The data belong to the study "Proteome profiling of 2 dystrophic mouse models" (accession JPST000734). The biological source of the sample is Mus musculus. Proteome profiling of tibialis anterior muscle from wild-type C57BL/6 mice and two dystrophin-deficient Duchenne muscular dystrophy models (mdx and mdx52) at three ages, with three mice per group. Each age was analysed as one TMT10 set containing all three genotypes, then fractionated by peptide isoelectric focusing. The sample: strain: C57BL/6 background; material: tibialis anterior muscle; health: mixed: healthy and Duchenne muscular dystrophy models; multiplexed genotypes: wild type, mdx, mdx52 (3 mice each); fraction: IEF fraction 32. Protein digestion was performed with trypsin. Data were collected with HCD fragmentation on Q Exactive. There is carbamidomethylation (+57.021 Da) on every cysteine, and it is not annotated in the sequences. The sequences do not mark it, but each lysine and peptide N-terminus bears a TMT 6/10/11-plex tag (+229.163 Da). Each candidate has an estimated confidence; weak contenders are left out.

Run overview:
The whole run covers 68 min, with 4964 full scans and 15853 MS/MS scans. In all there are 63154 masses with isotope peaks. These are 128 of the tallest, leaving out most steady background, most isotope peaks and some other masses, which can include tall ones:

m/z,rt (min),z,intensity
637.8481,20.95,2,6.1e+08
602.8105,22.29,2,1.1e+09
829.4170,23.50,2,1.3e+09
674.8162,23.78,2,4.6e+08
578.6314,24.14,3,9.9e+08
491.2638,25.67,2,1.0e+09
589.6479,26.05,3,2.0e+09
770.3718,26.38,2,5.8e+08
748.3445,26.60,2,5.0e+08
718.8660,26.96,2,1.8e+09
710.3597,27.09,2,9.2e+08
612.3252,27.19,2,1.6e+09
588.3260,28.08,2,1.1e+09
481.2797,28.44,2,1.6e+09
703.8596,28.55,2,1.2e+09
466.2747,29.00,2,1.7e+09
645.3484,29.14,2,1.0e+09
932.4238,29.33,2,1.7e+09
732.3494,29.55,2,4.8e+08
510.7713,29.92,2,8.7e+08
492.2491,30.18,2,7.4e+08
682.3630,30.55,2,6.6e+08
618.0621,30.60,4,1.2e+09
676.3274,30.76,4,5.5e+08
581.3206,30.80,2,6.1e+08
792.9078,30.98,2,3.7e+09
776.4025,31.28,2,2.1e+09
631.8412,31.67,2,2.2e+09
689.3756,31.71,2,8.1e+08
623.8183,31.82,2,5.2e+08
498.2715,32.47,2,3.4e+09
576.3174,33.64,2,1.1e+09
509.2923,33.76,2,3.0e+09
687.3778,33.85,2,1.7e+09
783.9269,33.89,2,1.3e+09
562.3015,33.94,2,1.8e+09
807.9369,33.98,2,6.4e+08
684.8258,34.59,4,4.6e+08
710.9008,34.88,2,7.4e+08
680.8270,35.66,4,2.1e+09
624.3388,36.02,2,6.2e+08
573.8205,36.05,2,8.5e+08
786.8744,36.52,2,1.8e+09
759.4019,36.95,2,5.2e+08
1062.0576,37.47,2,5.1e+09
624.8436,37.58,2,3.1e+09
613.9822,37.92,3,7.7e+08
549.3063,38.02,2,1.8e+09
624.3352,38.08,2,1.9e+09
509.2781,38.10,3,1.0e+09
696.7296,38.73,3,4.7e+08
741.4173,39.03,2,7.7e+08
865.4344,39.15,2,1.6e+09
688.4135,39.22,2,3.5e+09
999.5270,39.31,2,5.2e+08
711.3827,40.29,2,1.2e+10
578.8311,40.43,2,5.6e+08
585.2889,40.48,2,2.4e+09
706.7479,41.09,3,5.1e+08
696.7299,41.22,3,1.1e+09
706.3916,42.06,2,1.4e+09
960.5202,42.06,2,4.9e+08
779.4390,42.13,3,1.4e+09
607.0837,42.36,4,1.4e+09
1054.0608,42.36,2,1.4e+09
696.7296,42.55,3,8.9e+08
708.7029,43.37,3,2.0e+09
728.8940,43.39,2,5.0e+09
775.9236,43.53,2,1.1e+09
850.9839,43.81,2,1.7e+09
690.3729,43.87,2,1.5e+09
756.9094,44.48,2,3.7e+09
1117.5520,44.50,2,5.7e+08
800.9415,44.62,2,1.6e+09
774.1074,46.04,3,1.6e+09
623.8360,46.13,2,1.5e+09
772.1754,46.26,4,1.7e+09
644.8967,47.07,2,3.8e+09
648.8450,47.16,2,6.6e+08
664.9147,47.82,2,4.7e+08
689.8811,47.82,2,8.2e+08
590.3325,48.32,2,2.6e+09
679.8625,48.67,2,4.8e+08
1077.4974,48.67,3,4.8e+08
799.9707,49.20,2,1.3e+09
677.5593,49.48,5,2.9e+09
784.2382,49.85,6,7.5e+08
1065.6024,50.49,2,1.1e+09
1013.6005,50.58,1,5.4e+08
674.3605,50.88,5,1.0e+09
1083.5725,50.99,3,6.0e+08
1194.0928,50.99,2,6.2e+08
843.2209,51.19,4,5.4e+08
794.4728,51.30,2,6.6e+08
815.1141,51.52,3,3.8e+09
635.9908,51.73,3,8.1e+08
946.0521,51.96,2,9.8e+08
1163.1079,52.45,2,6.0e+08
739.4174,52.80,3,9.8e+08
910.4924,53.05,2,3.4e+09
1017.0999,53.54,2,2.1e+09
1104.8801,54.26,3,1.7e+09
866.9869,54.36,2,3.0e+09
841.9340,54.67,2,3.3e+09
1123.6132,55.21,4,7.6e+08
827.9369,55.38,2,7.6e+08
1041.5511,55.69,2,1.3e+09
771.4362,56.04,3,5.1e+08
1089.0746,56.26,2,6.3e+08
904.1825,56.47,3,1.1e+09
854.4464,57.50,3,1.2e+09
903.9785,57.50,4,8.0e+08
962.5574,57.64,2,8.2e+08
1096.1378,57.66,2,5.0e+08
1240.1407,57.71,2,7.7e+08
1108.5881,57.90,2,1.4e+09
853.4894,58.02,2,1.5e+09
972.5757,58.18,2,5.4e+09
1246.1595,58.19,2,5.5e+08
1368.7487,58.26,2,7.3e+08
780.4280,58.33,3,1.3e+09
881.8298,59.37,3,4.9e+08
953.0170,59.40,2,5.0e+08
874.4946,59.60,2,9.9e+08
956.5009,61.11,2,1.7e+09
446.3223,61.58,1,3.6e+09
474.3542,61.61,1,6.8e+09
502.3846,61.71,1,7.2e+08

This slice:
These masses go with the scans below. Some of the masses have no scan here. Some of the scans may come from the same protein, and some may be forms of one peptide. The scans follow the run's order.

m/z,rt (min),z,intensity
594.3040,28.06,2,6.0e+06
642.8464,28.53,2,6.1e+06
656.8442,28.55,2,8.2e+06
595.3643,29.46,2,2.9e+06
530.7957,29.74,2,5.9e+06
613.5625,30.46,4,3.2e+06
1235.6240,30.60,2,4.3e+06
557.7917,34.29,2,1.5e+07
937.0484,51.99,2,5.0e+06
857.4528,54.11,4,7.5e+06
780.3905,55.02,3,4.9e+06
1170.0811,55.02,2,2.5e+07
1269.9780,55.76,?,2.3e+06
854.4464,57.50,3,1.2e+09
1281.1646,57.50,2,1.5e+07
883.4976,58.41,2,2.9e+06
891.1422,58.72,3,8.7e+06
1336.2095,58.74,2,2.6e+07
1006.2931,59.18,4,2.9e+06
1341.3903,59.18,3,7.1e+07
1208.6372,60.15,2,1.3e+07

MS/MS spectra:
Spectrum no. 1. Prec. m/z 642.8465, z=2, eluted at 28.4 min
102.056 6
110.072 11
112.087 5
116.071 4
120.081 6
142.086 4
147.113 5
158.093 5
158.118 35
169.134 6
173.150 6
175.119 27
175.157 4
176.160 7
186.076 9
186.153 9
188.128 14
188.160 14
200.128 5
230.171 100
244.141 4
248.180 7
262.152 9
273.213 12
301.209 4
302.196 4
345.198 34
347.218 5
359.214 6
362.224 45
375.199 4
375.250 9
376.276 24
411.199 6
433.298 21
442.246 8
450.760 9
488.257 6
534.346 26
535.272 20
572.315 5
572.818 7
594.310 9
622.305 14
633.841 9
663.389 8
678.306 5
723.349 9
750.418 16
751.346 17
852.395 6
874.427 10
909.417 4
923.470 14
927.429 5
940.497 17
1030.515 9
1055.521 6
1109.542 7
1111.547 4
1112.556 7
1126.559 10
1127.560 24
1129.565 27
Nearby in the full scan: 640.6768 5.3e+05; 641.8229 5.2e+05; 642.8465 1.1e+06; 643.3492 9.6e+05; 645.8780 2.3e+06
Proposed peptide: DW[Trp->Kynurenin]SETGK, probability 90%
Source protein: Carnosine N-methyltransferase (Carnmt1, Q80UY1)
Identified fragments:
102.056: imm E
230.171: whole tag
345.198: b1
376.276: y1
433.298: y2
534.346: y3
535.272: b2
594.310: a3
622.305: b3
633.841: prec-H2O(2+)
663.389: y4
723.349: a4
750.418: y5
751.346: b4
852.395: b5
909.417: b6
923.470: y6-NH3
940.497: y6

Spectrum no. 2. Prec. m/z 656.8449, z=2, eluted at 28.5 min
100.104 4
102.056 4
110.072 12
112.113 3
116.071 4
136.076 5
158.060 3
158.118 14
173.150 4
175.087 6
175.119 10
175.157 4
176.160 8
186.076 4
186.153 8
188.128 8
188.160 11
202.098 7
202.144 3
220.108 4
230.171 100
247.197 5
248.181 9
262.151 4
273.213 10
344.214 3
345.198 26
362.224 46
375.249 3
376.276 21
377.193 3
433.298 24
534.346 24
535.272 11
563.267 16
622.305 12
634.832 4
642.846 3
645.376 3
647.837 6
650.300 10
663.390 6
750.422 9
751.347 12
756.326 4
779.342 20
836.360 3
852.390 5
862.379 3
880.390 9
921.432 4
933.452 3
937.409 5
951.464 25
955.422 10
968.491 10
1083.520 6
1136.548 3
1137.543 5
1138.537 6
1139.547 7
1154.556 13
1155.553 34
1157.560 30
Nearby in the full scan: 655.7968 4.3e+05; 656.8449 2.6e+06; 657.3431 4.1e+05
Against scan 1, this peptide measures about 28.00 Da heavier. Recurring here: scan 1's b1, y1, y2, y3, y4 and y5. Moved by the same mass: scan 1's b2 to 563.267, b3 to 650.300, b4 to 779.342, b5 to 880.390, b6 to 937.409.
Proposed peptide: DW[Dioxidation]SETGK, probability 90%
Source protein: Carnosine N-methyltransferase (Carnmt1, Q80UY1)
Identified fragments:
102.056: imm E
230.171: whole tag
345.198: b1
376.276: y1
433.298: y2
534.346: y3
535.272: a2
563.267: b2
622.305: a3
645.376: y4-H2O
647.837: prec-H2O(2+)
650.300: b3
663.390: y4
750.422: y5
751.347: a4
779.342: b4
852.390: a5
862.379: b5-H2O
880.390: b5
937.409: b6
951.464: y6-NH3
968.491: y6

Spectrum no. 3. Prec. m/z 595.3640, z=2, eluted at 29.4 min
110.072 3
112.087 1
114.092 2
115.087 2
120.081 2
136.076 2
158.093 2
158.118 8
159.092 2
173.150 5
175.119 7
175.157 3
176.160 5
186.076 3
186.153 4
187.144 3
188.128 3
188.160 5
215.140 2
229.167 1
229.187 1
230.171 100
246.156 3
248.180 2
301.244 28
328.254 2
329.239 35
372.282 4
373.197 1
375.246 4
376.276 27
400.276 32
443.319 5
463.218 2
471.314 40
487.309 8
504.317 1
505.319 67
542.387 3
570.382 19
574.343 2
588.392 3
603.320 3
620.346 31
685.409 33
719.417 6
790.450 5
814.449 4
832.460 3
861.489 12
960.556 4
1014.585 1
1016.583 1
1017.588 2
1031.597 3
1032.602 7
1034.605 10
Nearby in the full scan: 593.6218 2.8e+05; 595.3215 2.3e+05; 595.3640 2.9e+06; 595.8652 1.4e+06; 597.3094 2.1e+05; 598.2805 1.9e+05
Proposed peptide: VAAVN[Deamidated]EK, probability 99%
Source protein: Titin (Ttn, A2ASS6)
Identified fragments:
230.171: whole tag
301.244: a1
329.239: b1
372.282: a2
376.276: y1
400.276: b2
443.319: a3
471.314: b3
487.309: y2-H2O
505.319: y2
542.387: a4
570.382: b4
603.320: y3-NH3
620.346: y3
685.409: b5
719.417: y4
790.450: y5
814.449: b6
861.489: y6

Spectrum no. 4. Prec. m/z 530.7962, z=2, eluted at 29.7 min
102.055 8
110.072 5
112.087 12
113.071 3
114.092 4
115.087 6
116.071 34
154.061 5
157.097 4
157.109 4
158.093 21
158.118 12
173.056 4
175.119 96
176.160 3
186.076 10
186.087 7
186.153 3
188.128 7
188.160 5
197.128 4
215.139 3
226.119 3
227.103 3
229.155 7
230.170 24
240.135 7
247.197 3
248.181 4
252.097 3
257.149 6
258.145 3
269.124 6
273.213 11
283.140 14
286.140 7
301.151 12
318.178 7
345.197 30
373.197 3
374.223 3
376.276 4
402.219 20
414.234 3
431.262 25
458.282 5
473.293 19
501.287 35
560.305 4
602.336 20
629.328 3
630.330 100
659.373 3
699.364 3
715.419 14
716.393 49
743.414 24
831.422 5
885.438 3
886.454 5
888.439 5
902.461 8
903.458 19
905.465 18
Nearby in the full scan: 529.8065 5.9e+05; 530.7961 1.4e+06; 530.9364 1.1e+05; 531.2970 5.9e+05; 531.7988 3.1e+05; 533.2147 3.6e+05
Proposed peptide: DGVEIE[Methyl]R, probability 90%
Source protein: Titin (Ttn, A2ASS6)
Identified fragments:
102.055: imm E
112.087: imm R-NH3
157.097: int(GV)
157.109: y1-H2O
158.093: y1-NH3
175.119: y1
229.155: int(IE[Methyl]-CO)
230.170: whole tag
257.149: int(IE[Methyl])
286.140: int(GVE)
301.151: y2-NH3
318.178: y2
345.197: b1
374.223: a2
402.219: b2
414.234: y3-NH3
431.262: y3
473.293: a3
501.287: b3
560.305: y4
602.336: a4
630.330: b4
659.373: y5
699.364: y6-NH3
715.419: a5
716.393: y6
743.414: b5

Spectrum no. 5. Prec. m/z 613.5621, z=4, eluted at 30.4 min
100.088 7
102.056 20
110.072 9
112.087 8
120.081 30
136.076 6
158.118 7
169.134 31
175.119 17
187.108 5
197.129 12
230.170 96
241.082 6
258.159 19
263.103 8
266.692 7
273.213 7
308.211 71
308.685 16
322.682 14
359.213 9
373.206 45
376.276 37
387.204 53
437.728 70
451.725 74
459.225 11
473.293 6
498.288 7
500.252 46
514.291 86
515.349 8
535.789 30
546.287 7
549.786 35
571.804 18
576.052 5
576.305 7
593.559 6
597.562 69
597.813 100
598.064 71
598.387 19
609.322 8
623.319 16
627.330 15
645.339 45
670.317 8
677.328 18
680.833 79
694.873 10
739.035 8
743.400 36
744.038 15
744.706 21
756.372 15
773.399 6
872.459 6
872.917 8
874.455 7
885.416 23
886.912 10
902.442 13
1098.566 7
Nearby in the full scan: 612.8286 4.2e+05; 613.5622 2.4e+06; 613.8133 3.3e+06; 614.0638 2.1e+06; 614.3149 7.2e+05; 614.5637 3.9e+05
Proposed peptide: EREEEPVFDVD[Dehydrated]SEM[Oxidation]RK, probability 55% / EREEEPVFDVDS[Dehydrated]EM[Oxidation]RK, probability 25% / EREEEPVFDVDSE[Dehydrated]M[Oxidation]RK, probability 10%
The fragments leave the site open.
Source protein: Titin (Ttn, A2ASS6)
Identified fragments, taking the likeliest candidate:
102.056: imm E
112.087: imm R-NH3
120.081: imm F
230.170: whole tag
258.159: b2(2+)
266.692: y2(2+)
322.682: b3(2+)
359.213: b1
376.276: y1
387.204: b4(2+)
451.725: b5(2+)
459.225: int(PVFD)
498.288: b2-NH3
500.252: b6(2+)
514.291: y7-CH4SO(2+)
515.349: y2-NH3
546.287: y7(2+)
549.786: b7(2+)
597.562: prec-CH4SO(4+)
597.813: prec-CH4SO(4+) M+1
598.064: prec-CH4SO(4+) M+2
623.319: b8(2+)
627.330: b3-NH3
680.833: b9(2+)
756.372: b4-NH3
773.399: b4
885.416: b5-NH3
886.912: b13(2+)
902.442: b5
1098.566: b7

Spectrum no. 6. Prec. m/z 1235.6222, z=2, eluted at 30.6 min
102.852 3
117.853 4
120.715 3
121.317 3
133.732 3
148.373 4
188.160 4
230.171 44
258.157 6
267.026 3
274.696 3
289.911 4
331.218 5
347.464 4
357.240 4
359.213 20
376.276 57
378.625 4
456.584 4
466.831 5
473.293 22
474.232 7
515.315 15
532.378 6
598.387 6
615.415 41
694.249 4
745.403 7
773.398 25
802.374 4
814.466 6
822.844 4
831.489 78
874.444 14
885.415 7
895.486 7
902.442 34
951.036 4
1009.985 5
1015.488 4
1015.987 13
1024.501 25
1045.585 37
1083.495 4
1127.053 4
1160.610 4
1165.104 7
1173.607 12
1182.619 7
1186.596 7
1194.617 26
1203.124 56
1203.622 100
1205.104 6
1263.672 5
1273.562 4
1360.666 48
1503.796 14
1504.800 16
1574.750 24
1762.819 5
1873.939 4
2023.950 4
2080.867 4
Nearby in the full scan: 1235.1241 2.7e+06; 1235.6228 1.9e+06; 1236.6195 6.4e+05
Proposed peptide: EREEEPVFDVDSEM[Oxidation]RK at M+1, probability 99%
Source protein: Titin (Ttn, A2ASS6)
Identified fragments:
230.171: whole tag
331.218: a1
359.213: b1
376.276: y1
515.315: b2
532.378: y2
615.415: y3-CH4SO
745.403: a4
773.398: b4
831.489: y5-CH4SO
874.444: a5
885.415: b5-NH3
895.486: y5
902.442: b5
1045.585: y7-CH4SO
1160.610: y8-CH4SO
1203.124: prec-CH4SO(2+)
1203.622: prec-CH4SO(2+) M+1
1360.666: b9
1503.796: y11-CH4SO
1504.800: y11-CH4SO M+1
1574.750: b11

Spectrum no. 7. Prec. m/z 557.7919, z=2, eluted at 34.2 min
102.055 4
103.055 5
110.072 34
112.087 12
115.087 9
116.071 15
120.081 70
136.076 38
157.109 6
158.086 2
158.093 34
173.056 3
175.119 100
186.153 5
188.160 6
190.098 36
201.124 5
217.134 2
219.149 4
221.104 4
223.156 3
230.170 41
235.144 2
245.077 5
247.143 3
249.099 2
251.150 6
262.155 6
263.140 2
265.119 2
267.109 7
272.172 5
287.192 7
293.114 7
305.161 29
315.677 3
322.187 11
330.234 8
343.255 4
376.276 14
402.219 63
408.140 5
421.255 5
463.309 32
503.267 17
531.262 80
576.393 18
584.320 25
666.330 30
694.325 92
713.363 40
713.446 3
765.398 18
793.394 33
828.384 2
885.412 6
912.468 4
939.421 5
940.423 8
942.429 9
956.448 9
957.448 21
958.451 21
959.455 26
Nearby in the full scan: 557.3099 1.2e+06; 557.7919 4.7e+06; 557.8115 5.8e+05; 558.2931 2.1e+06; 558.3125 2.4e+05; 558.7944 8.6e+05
Proposed peptide: GN[Deamidated]EYVFR, probability 99%
Source protein: Titin (Ttn, A2ASS6)
Identified fragments:
102.055: imm E
112.087: imm R-NH3
120.081: imm F
136.076: imm Y
157.109: y1-H2O
158.093: y1-NH3
175.119: y1
219.149: int(VF-CO)
230.170: whole tag
235.144: int(YV-CO)
245.077: int(N[Deamidated]E)
247.143: int(VF)
263.140: int(YV)
265.119: int(EY-CO)
287.192: b1
293.114: int(EY)
305.161: y2-NH3
322.187: y2
402.219: b2
408.140: int(N[Deamidated]EY)
421.255: y3
503.267: a3
531.262: b3
584.320: y4
666.330: a4
694.325: b4
713.363: y5
765.398: a5
793.394: b5
828.384: y6

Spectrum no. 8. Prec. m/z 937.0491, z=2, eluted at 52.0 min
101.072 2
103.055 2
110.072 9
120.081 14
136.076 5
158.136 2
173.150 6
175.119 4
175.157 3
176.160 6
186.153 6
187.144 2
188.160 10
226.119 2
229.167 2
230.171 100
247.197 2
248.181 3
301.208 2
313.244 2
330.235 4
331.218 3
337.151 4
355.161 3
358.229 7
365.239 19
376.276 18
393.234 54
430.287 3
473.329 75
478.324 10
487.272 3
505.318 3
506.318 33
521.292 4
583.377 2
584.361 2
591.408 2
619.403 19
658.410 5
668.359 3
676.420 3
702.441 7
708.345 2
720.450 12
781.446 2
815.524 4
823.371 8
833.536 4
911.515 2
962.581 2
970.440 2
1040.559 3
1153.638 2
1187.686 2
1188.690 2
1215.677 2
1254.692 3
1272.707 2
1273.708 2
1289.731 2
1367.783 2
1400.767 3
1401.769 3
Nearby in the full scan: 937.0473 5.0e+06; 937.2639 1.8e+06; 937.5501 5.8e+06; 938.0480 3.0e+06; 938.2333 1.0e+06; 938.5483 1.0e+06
Proposed peptide: YILTIEN[Ammonia-loss]GVGQPK, probability 70%
Source protein: Titin (Ttn, A2ASS6), if the peptide is right
Identified fragments:
101.072: imm Q
136.076: imm Y
226.119: int(QP)
230.171: whole tag
365.239: a1
376.276: y1
393.234: b1
473.329: y2
478.324: a2
506.318: b2
583.377: y3-H2O
584.361: y3-NH3
591.408: a3
619.403: b3
658.410: y4
702.441: b4-H2O
720.450: b4
815.524: b5-H2O
833.536: b5
911.515: y7
962.581: b6
1040.559: y8
1153.638: y9
1187.686: a9
1188.690: a9 M+1
1215.677: b9
1254.692: y10
1272.707: b10
1273.708: b10 M+1
1367.783: y11
1400.767: b11
1401.769: b11 M+1

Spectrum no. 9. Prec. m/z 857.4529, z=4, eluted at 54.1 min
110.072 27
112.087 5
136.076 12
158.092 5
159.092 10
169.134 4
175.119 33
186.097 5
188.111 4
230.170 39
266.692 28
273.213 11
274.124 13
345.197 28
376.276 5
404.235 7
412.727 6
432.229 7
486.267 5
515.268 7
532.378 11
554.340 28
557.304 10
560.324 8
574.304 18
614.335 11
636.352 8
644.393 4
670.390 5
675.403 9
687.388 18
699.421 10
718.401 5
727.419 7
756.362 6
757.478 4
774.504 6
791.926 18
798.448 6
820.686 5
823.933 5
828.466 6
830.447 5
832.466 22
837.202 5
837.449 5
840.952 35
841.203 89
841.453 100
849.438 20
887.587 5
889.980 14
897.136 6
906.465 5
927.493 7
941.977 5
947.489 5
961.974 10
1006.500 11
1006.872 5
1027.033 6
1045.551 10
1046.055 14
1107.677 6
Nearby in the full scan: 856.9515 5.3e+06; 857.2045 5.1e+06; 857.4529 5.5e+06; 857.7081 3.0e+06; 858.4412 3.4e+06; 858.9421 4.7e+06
Proposed peptide: DSM[Oxidation]VLTWTRPVDDGGAEIEGYILEKR at M+2, probability 75% / DSMVLTW[Oxidation]TRPVDDGGAEIEGYILEKR at M+2, probability 15%
The fragments leave the site open.
Source protein: Titin (Ttn, A2ASS6)
Identified fragments, taking the likeliest candidate:
112.087: imm R-NH3
136.076: imm Y
158.092: y1-NH3
159.092: imm W
175.119: y1
230.170: whole tag
266.692: y2(2+)
345.197: b1
404.235: a2
432.229: b2
515.268: b3-CH4SO
532.378: y2
554.340: y7(2+)
614.335: b4-CH4SO
644.393: y3-NH3
675.403: y9(2+)
727.419: b5-CH4SO
757.478: y4-NH3
774.504: y4
823.933: b12(2+)
828.466: b6-CH4SO
832.466: y13(2+)
840.952: prec-CH4SO(4+)
841.203: prec-CH4SO(4+) M+1
841.453: prec-CH4SO(4+) M+2
887.587: y5
889.980: y14(2+)
947.489: y15(2+)
1045.551: y17(2+)
1046.055: y17(2+) M+1
1107.677: y7

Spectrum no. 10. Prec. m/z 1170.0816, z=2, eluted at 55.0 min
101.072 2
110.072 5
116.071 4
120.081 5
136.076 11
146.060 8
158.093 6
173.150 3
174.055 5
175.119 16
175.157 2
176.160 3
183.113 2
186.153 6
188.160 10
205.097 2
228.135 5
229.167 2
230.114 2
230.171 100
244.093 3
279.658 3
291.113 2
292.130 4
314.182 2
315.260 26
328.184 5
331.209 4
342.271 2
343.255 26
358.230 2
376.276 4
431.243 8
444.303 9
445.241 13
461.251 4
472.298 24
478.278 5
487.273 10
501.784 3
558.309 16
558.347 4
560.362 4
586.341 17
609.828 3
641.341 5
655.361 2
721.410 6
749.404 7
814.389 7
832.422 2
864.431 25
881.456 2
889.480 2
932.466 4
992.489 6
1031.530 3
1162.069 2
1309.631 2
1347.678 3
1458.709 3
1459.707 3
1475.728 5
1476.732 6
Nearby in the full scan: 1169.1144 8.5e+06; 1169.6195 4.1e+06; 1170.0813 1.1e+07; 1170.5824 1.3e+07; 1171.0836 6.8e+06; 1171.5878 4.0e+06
Proposed peptide: IENYDQSTQVTW[Trp->Kynurenin]YFGVR, probability 90%
Source protein: Titin (Ttn, A2ASS6)
Identified fragments:
101.072: imm Q
120.081: imm F
136.076: imm Y
158.093: y1-NH3
175.119: y1
205.097: int(FG)
228.135: int(QV)
230.114: int(TQ)
230.171: whole tag
244.093: int(EN)
292.130: int(TW[Trp->Kynurenin])
314.182: y3-NH3
315.260: a1
331.209: y3
343.255: b1
444.303: a2
461.251: y4-NH3
472.298: b2
478.278: y4
558.347: a3
586.341: b3
641.341: y5
721.410: a4
749.404: b4
814.389: y6-NH3
864.431: b5
932.466: y7
992.489: b6
1031.530: y8
1347.678: y11
1458.709: y12-NH3
1459.707: y12-NH3 M+1
1475.728: y12
1476.732: y12 M+1

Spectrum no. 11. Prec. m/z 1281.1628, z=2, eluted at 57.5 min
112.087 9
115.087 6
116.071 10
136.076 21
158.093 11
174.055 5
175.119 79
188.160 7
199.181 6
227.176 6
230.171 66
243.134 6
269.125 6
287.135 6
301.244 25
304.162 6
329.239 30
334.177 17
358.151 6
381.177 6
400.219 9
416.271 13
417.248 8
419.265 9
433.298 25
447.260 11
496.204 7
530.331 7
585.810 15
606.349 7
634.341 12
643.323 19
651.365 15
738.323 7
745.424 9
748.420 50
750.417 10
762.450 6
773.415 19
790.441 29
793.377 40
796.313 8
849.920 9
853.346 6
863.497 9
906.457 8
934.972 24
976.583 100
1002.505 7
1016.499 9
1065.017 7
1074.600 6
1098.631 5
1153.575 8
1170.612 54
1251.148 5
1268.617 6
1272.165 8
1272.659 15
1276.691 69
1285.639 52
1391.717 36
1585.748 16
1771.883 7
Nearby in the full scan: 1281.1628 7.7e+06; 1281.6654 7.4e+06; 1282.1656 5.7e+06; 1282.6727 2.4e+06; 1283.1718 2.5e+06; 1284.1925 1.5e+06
Proposed peptide: VSW[Dioxidation]RPPADDGGADILGYILER, probability 90%
Source protein: Titin (Ttn, A2ASS6)
Identified fragments:
112.087: imm R-NH3
136.076: imm Y
158.093: y1-NH3
175.119: y1
199.181: int(IL-CO)
227.176: int(IL)
230.171: whole tag
243.134: int(LE)
287.135: y2-NH3
301.244: a1
304.162: y2
329.239: b1
334.177: int(LGY)
381.177: int(PPAD)
400.219: y3-NH3
416.271: b2
417.248: y3
447.260: int(ILGY)
496.204: int(PPADD)
530.331: y4
606.349: a3
634.341: b3
750.417: y6
762.450: a4
773.415: b4-NH3
790.441: b4
793.377: b13(2+)
849.920: b14(2+)
863.497: y7
906.457: b15(2+)
934.972: b16(2+)
976.583: y8
1016.499: b17(2+)
1065.017: y19-NH3(2+)
1170.612: b8
1268.617: b9-NH3
1272.165: prec-H2O(2+)
1272.659: prec-NH3(2+)
1276.691: y12
1285.639: b9
1391.717: y13
1585.748: b13
1771.883: y17

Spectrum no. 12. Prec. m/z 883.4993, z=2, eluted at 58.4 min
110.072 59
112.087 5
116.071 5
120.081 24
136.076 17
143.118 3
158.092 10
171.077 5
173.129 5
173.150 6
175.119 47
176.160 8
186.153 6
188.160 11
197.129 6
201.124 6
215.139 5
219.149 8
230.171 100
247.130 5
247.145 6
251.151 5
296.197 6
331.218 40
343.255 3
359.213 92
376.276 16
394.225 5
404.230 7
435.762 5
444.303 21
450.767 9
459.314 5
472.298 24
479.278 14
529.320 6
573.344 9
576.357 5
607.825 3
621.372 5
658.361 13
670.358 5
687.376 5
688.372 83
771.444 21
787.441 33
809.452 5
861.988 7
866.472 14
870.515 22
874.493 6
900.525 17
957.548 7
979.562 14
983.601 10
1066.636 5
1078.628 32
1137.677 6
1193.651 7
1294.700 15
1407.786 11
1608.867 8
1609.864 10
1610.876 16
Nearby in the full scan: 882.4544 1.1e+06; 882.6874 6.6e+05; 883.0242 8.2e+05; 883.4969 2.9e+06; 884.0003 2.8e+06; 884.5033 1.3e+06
Proposed peptide: EITDVLGSTSLFVR, probability 99%
Source protein: Titin (Ttn, A2ASS6)
Identified fragments:
112.087: imm R-NH3
120.081: imm F
158.092: y1-NH3
173.129: int(SL-CO)
175.119: y1
197.129: int(IT-H2O)
201.124: int(SL)
215.139: int(IT)
219.149: int(FV-CO)
230.171: whole tag
247.145: int(FV)
331.218: a1
359.213: b1
404.230: y3-NH3
444.303: a2
472.298: b2
573.344: b3
621.372: y5
670.358: b4-H2O
688.372: b4
787.441: b5
809.452: y7
866.472: y8
874.493: prec-H2O(2+)
900.525: b6
957.548: b7
979.562: y9
1078.628: y10
1193.651: y11
1294.700: y12
1407.786: y13

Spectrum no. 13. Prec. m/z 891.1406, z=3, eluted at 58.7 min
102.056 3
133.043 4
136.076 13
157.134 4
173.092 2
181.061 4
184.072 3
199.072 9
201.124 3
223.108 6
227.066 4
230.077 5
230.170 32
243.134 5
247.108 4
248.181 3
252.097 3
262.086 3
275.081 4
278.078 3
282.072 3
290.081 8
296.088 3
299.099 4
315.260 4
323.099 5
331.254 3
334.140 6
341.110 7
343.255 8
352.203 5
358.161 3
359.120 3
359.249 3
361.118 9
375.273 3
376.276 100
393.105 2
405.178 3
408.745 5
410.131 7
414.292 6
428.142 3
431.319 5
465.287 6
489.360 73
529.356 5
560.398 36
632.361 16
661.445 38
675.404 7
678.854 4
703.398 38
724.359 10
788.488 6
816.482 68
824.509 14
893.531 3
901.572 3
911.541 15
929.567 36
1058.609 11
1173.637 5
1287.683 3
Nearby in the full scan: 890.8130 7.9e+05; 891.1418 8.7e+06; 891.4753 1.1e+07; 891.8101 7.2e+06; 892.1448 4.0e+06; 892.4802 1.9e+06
Proposed peptide: LAW[Dioxidation]ALIEDNCEALSYTAIK, probability 90%
Source protein: Titin (Ttn, A2ASS6)
Identified fragments:
102.056: imm E
133.043: imm C(cam)
136.076: imm Y
173.092: int(TA)
201.124: int(LS)
230.077: int(DN)
230.170: whole tag
243.134: int(IE)
262.086: int(CE-CO)
275.081: int(NC)
290.081: int(CE)
315.260: a1
341.110: int(EDN-H2O)
343.255: b1
358.161: int(IED)
359.120: int(EDN)
359.249: y1-NH3
361.118: int(CEA)
376.276: y1
414.292: b2
489.360: y2
560.398: y3
632.361: b3
661.445: y4
675.404: a4
703.398: b4
788.488: a5
816.482: b5
824.509: y5
893.531: y6-H2O
901.572: a6
911.541: y6
929.567: b6
1058.609: b7
1173.637: b8
1287.683: b9

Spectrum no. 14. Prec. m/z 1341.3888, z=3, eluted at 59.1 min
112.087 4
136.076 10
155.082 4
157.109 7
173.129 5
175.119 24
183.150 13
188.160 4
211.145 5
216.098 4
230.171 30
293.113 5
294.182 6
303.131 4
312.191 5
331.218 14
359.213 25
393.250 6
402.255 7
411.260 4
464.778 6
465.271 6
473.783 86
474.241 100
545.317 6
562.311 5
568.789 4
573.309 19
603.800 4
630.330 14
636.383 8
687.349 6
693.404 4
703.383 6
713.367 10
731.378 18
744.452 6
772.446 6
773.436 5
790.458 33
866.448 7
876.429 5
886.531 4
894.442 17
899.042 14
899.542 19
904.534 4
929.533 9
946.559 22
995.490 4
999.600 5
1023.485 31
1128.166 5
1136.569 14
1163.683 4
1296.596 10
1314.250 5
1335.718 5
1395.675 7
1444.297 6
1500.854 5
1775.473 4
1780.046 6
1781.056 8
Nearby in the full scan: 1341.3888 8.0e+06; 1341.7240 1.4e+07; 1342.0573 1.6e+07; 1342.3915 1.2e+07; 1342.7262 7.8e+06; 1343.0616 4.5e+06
Proposed peptide: EDVGTYELCVSNTAGSITVPITVIVLDRPGPPGPIR, probability 90%
Source protein: Titin (Ttn, A2ASS6)
Identified fragments:
112.087: imm R-NH3
136.076: imm Y
155.082: int(PG)
157.109: y1-H2O
175.119: y1
183.150: int(PI-CO)
211.145: int(PI)
216.098: int(NT)
230.171: whole tag
293.113: int(YE)
294.182: int(PIT-H2O)
303.131: int(SNT)
312.191: int(PIT)
331.218: a1
359.213: b1
411.260: int(ITVP)
465.271: y9-NH3(2+)
473.783: y9(2+)
474.241: b2
545.317: a3
573.309: b3
630.330: b4
636.383: y6
693.404: y7
703.383: a5
713.367: b5-H2O
731.378: b5
773.436: y8-NH3
790.458: y8
866.448: a6
876.429: b6-H2O
894.442: b6
899.042: y17(2+)
899.542: y17(2+) M+1
929.533: y9-NH3
946.559: y9
995.490: a7
1023.485: b7
1136.569: b8
1296.596: b9
1314.250: y26(2+)
1335.718: prec-NH3(3+)
1395.675: b10
1780.046: y17-NH3
1781.056: y17-NH3 M+1

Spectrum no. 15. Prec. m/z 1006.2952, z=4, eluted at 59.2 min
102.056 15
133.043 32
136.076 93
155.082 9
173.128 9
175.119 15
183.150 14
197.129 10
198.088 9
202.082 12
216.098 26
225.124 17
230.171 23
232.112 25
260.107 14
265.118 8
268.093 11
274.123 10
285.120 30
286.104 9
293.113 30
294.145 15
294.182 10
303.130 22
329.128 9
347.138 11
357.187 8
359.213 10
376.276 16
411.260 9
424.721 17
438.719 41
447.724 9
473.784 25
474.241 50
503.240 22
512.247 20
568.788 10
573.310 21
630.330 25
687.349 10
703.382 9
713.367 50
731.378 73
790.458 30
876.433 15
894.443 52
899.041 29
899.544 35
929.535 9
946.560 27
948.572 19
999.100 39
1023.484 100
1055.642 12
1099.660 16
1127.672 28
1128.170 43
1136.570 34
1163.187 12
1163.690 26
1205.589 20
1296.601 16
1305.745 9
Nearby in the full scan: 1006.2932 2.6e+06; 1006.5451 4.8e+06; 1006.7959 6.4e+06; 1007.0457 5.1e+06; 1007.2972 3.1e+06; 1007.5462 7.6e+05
The same neutral mass as scan 14, in a different charge state and at about the same time. The peaks in common include scan 14's b7, b8, b9, y1, y8, y9, y9(2+) and y17(2+).
Proposed peptide: EDVGTYELCVSNTAGSITVPITVIVLDRPGPPGPIR, probability 99%
Source protein: Titin (Ttn, A2ASS6)
Identified fragments:
102.056: imm E
133.043: imm C(cam)
136.076: imm Y
155.082: int(PG)
175.119: y1
197.129: int(VP)
198.088: int(NT-H2O)
202.082: int(SN)
216.098: int(NT)
230.171: whole tag
232.112: int(CV-CO)
260.107: int(CV)
265.118: int(TY)
274.123: int(LC)
285.120: int(SNT-H2O)
293.113: int(YE)
303.130: int(SNT)
329.128: int(CVS-H2O)
347.138: int(CVS)
359.213: b1
411.260: int(ITVP)
473.784: y9(2+)
474.241: b2
573.310: b3
630.330: b4
703.382: a5
713.367: b5-H2O
731.378: b5
790.458: y8
876.433: b6-H2O
894.443: b6
899.041: y17(2+)
899.544: y17(2+) M+1
929.535: y9-NH3
946.560: y9
948.572: y18(2+)
999.100: y19(2+)
1023.484: b7
1055.642: y20(2+)
1127.672: y22(2+)
1128.170: y22(2+) M+1
1136.570: b8
1163.187: y23(2+)
1163.690: y23(2+) M+1
1296.601: b9
1305.745: y26-NH3(2+)

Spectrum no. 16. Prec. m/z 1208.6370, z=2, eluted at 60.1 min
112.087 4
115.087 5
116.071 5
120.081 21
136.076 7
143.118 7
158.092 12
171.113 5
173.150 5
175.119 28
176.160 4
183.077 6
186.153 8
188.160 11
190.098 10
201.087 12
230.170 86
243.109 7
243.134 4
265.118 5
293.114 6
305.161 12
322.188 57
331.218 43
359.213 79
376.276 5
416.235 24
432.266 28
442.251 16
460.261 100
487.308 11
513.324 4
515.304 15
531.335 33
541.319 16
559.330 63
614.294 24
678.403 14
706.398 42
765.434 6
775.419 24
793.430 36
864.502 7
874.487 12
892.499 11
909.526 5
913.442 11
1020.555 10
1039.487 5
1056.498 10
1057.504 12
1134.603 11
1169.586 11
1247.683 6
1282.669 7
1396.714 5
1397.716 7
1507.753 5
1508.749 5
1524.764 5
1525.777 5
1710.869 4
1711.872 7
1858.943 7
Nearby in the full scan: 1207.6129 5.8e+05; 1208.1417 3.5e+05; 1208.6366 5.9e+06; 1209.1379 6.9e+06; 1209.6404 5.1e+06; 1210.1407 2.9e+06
Proposed peptide: ETVFSVQNLIE[Methyl]GLEYEFR, probability 85%
Source protein: Titin (Ttn, A2ASS6)
Identified fragments:
112.087: imm R-NH3
120.081: imm F
136.076: imm Y
143.118: int(GL-CO)
158.092: y1-NH3
171.113: int(GL)
175.119: y1
183.077: int(E[Methyl]G-H2O)
201.087: int(E[Methyl]G)
230.170: whole tag
243.109: int(QN)
243.134: int(LE)
265.118: int(EY-CO)
293.114: int(EY)
305.161: y2-NH3
322.188: y2
331.218: a1
359.213: b1
432.266: a2
442.251: b2-H2O
460.261: b2
531.335: a3
541.319: b3-H2O
559.330: b3
614.294: y4
678.403: a4
706.398: b4
765.434: a5
775.419: b5-H2O
793.430: b5
864.502: a6
874.487: b6-H2O
892.499: b6
913.442: y7
1020.555: b7
1056.498: y8
1057.504: y8 M+1
1134.603: b8
1169.586: y9
1247.683: b9
1282.669: y10
1396.714: y11
1397.716: y11 M+1
1507.753: y12-NH3
1508.749: y12-NH3 M+1
1524.764: y12
1525.777: y12 M+1
1710.869: y14
1711.872: y14 M+1

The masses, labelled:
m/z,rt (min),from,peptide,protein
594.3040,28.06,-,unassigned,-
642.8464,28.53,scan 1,DW[Trp->Kynurenin]SETGK,Carnmt1
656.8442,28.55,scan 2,DW[Dioxidation]SETGK,Carnmt1
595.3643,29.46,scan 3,VAAVN[Deamidated]EK,Ttn
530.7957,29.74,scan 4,DGVEIE[Methyl]R,Ttn
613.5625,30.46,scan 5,EREEEPVFDVD[Dehydrated]SEM[Oxidation]RK (site uncertain),Ttn
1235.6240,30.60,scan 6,EREEEPVFDVDSEM[Oxidation]RK at M+1,Ttn
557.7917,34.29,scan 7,GN[Deamidated]EYVFR,Ttn
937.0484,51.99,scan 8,YILTIEN[Ammonia-loss]GVGQPK (uncertain),"Ttn, if the peptide is right"
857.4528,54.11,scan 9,DSM[Oxidation]VLTWTRPVDDGGAEIEGYILEKR at M+2 (site uncertain),Ttn
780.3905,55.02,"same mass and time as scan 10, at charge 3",IENYDQSTQVTW[Trp->Kynurenin]YFGVR,Ttn
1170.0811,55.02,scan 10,IENYDQSTQVTW[Trp->Kynurenin]YFGVR,Ttn
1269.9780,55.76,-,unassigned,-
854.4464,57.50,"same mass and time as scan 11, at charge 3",VSW[Dioxidation]RPPADDGGADILGYILER,Ttn
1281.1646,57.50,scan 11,VSW[Dioxidation]RPPADDGGADILGYILER,Ttn
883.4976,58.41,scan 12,EITDVLGSTSLFVR,Ttn
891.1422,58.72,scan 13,LAW[Dioxidation]ALIEDNCEALSYTAIK,Ttn
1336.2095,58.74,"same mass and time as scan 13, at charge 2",LAW[Dioxidation]ALIEDNCEALSYTAIK,Ttn
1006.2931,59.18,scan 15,EDVGTYELCVSNTAGSITVPITVIVLDRPGPPGPIR,Ttn
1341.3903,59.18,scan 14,EDVGTYELCVSNTAGSITVPITVIVLDRPGPPGPIR,Ttn
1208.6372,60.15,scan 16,ETVFSVQNLIE[Methyl]GLEYEFR,Ttn

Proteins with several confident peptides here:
- Scans 3, 4, 5, 6, 7, 9, 10, 11, 12, 13, 14, 15 and 16: 11 peptides of Titin (Ttn, A2ASS6). These scans cover residues 26705-26730, 27157-27163, 27249-27284, 27968-27983, 28822-28828, 29784-29790, 29795-29808, 29886-29904, 32036-32056, 32670-32687 and 33380-33396 of its 35213 residues. Scan 8 may belong here too.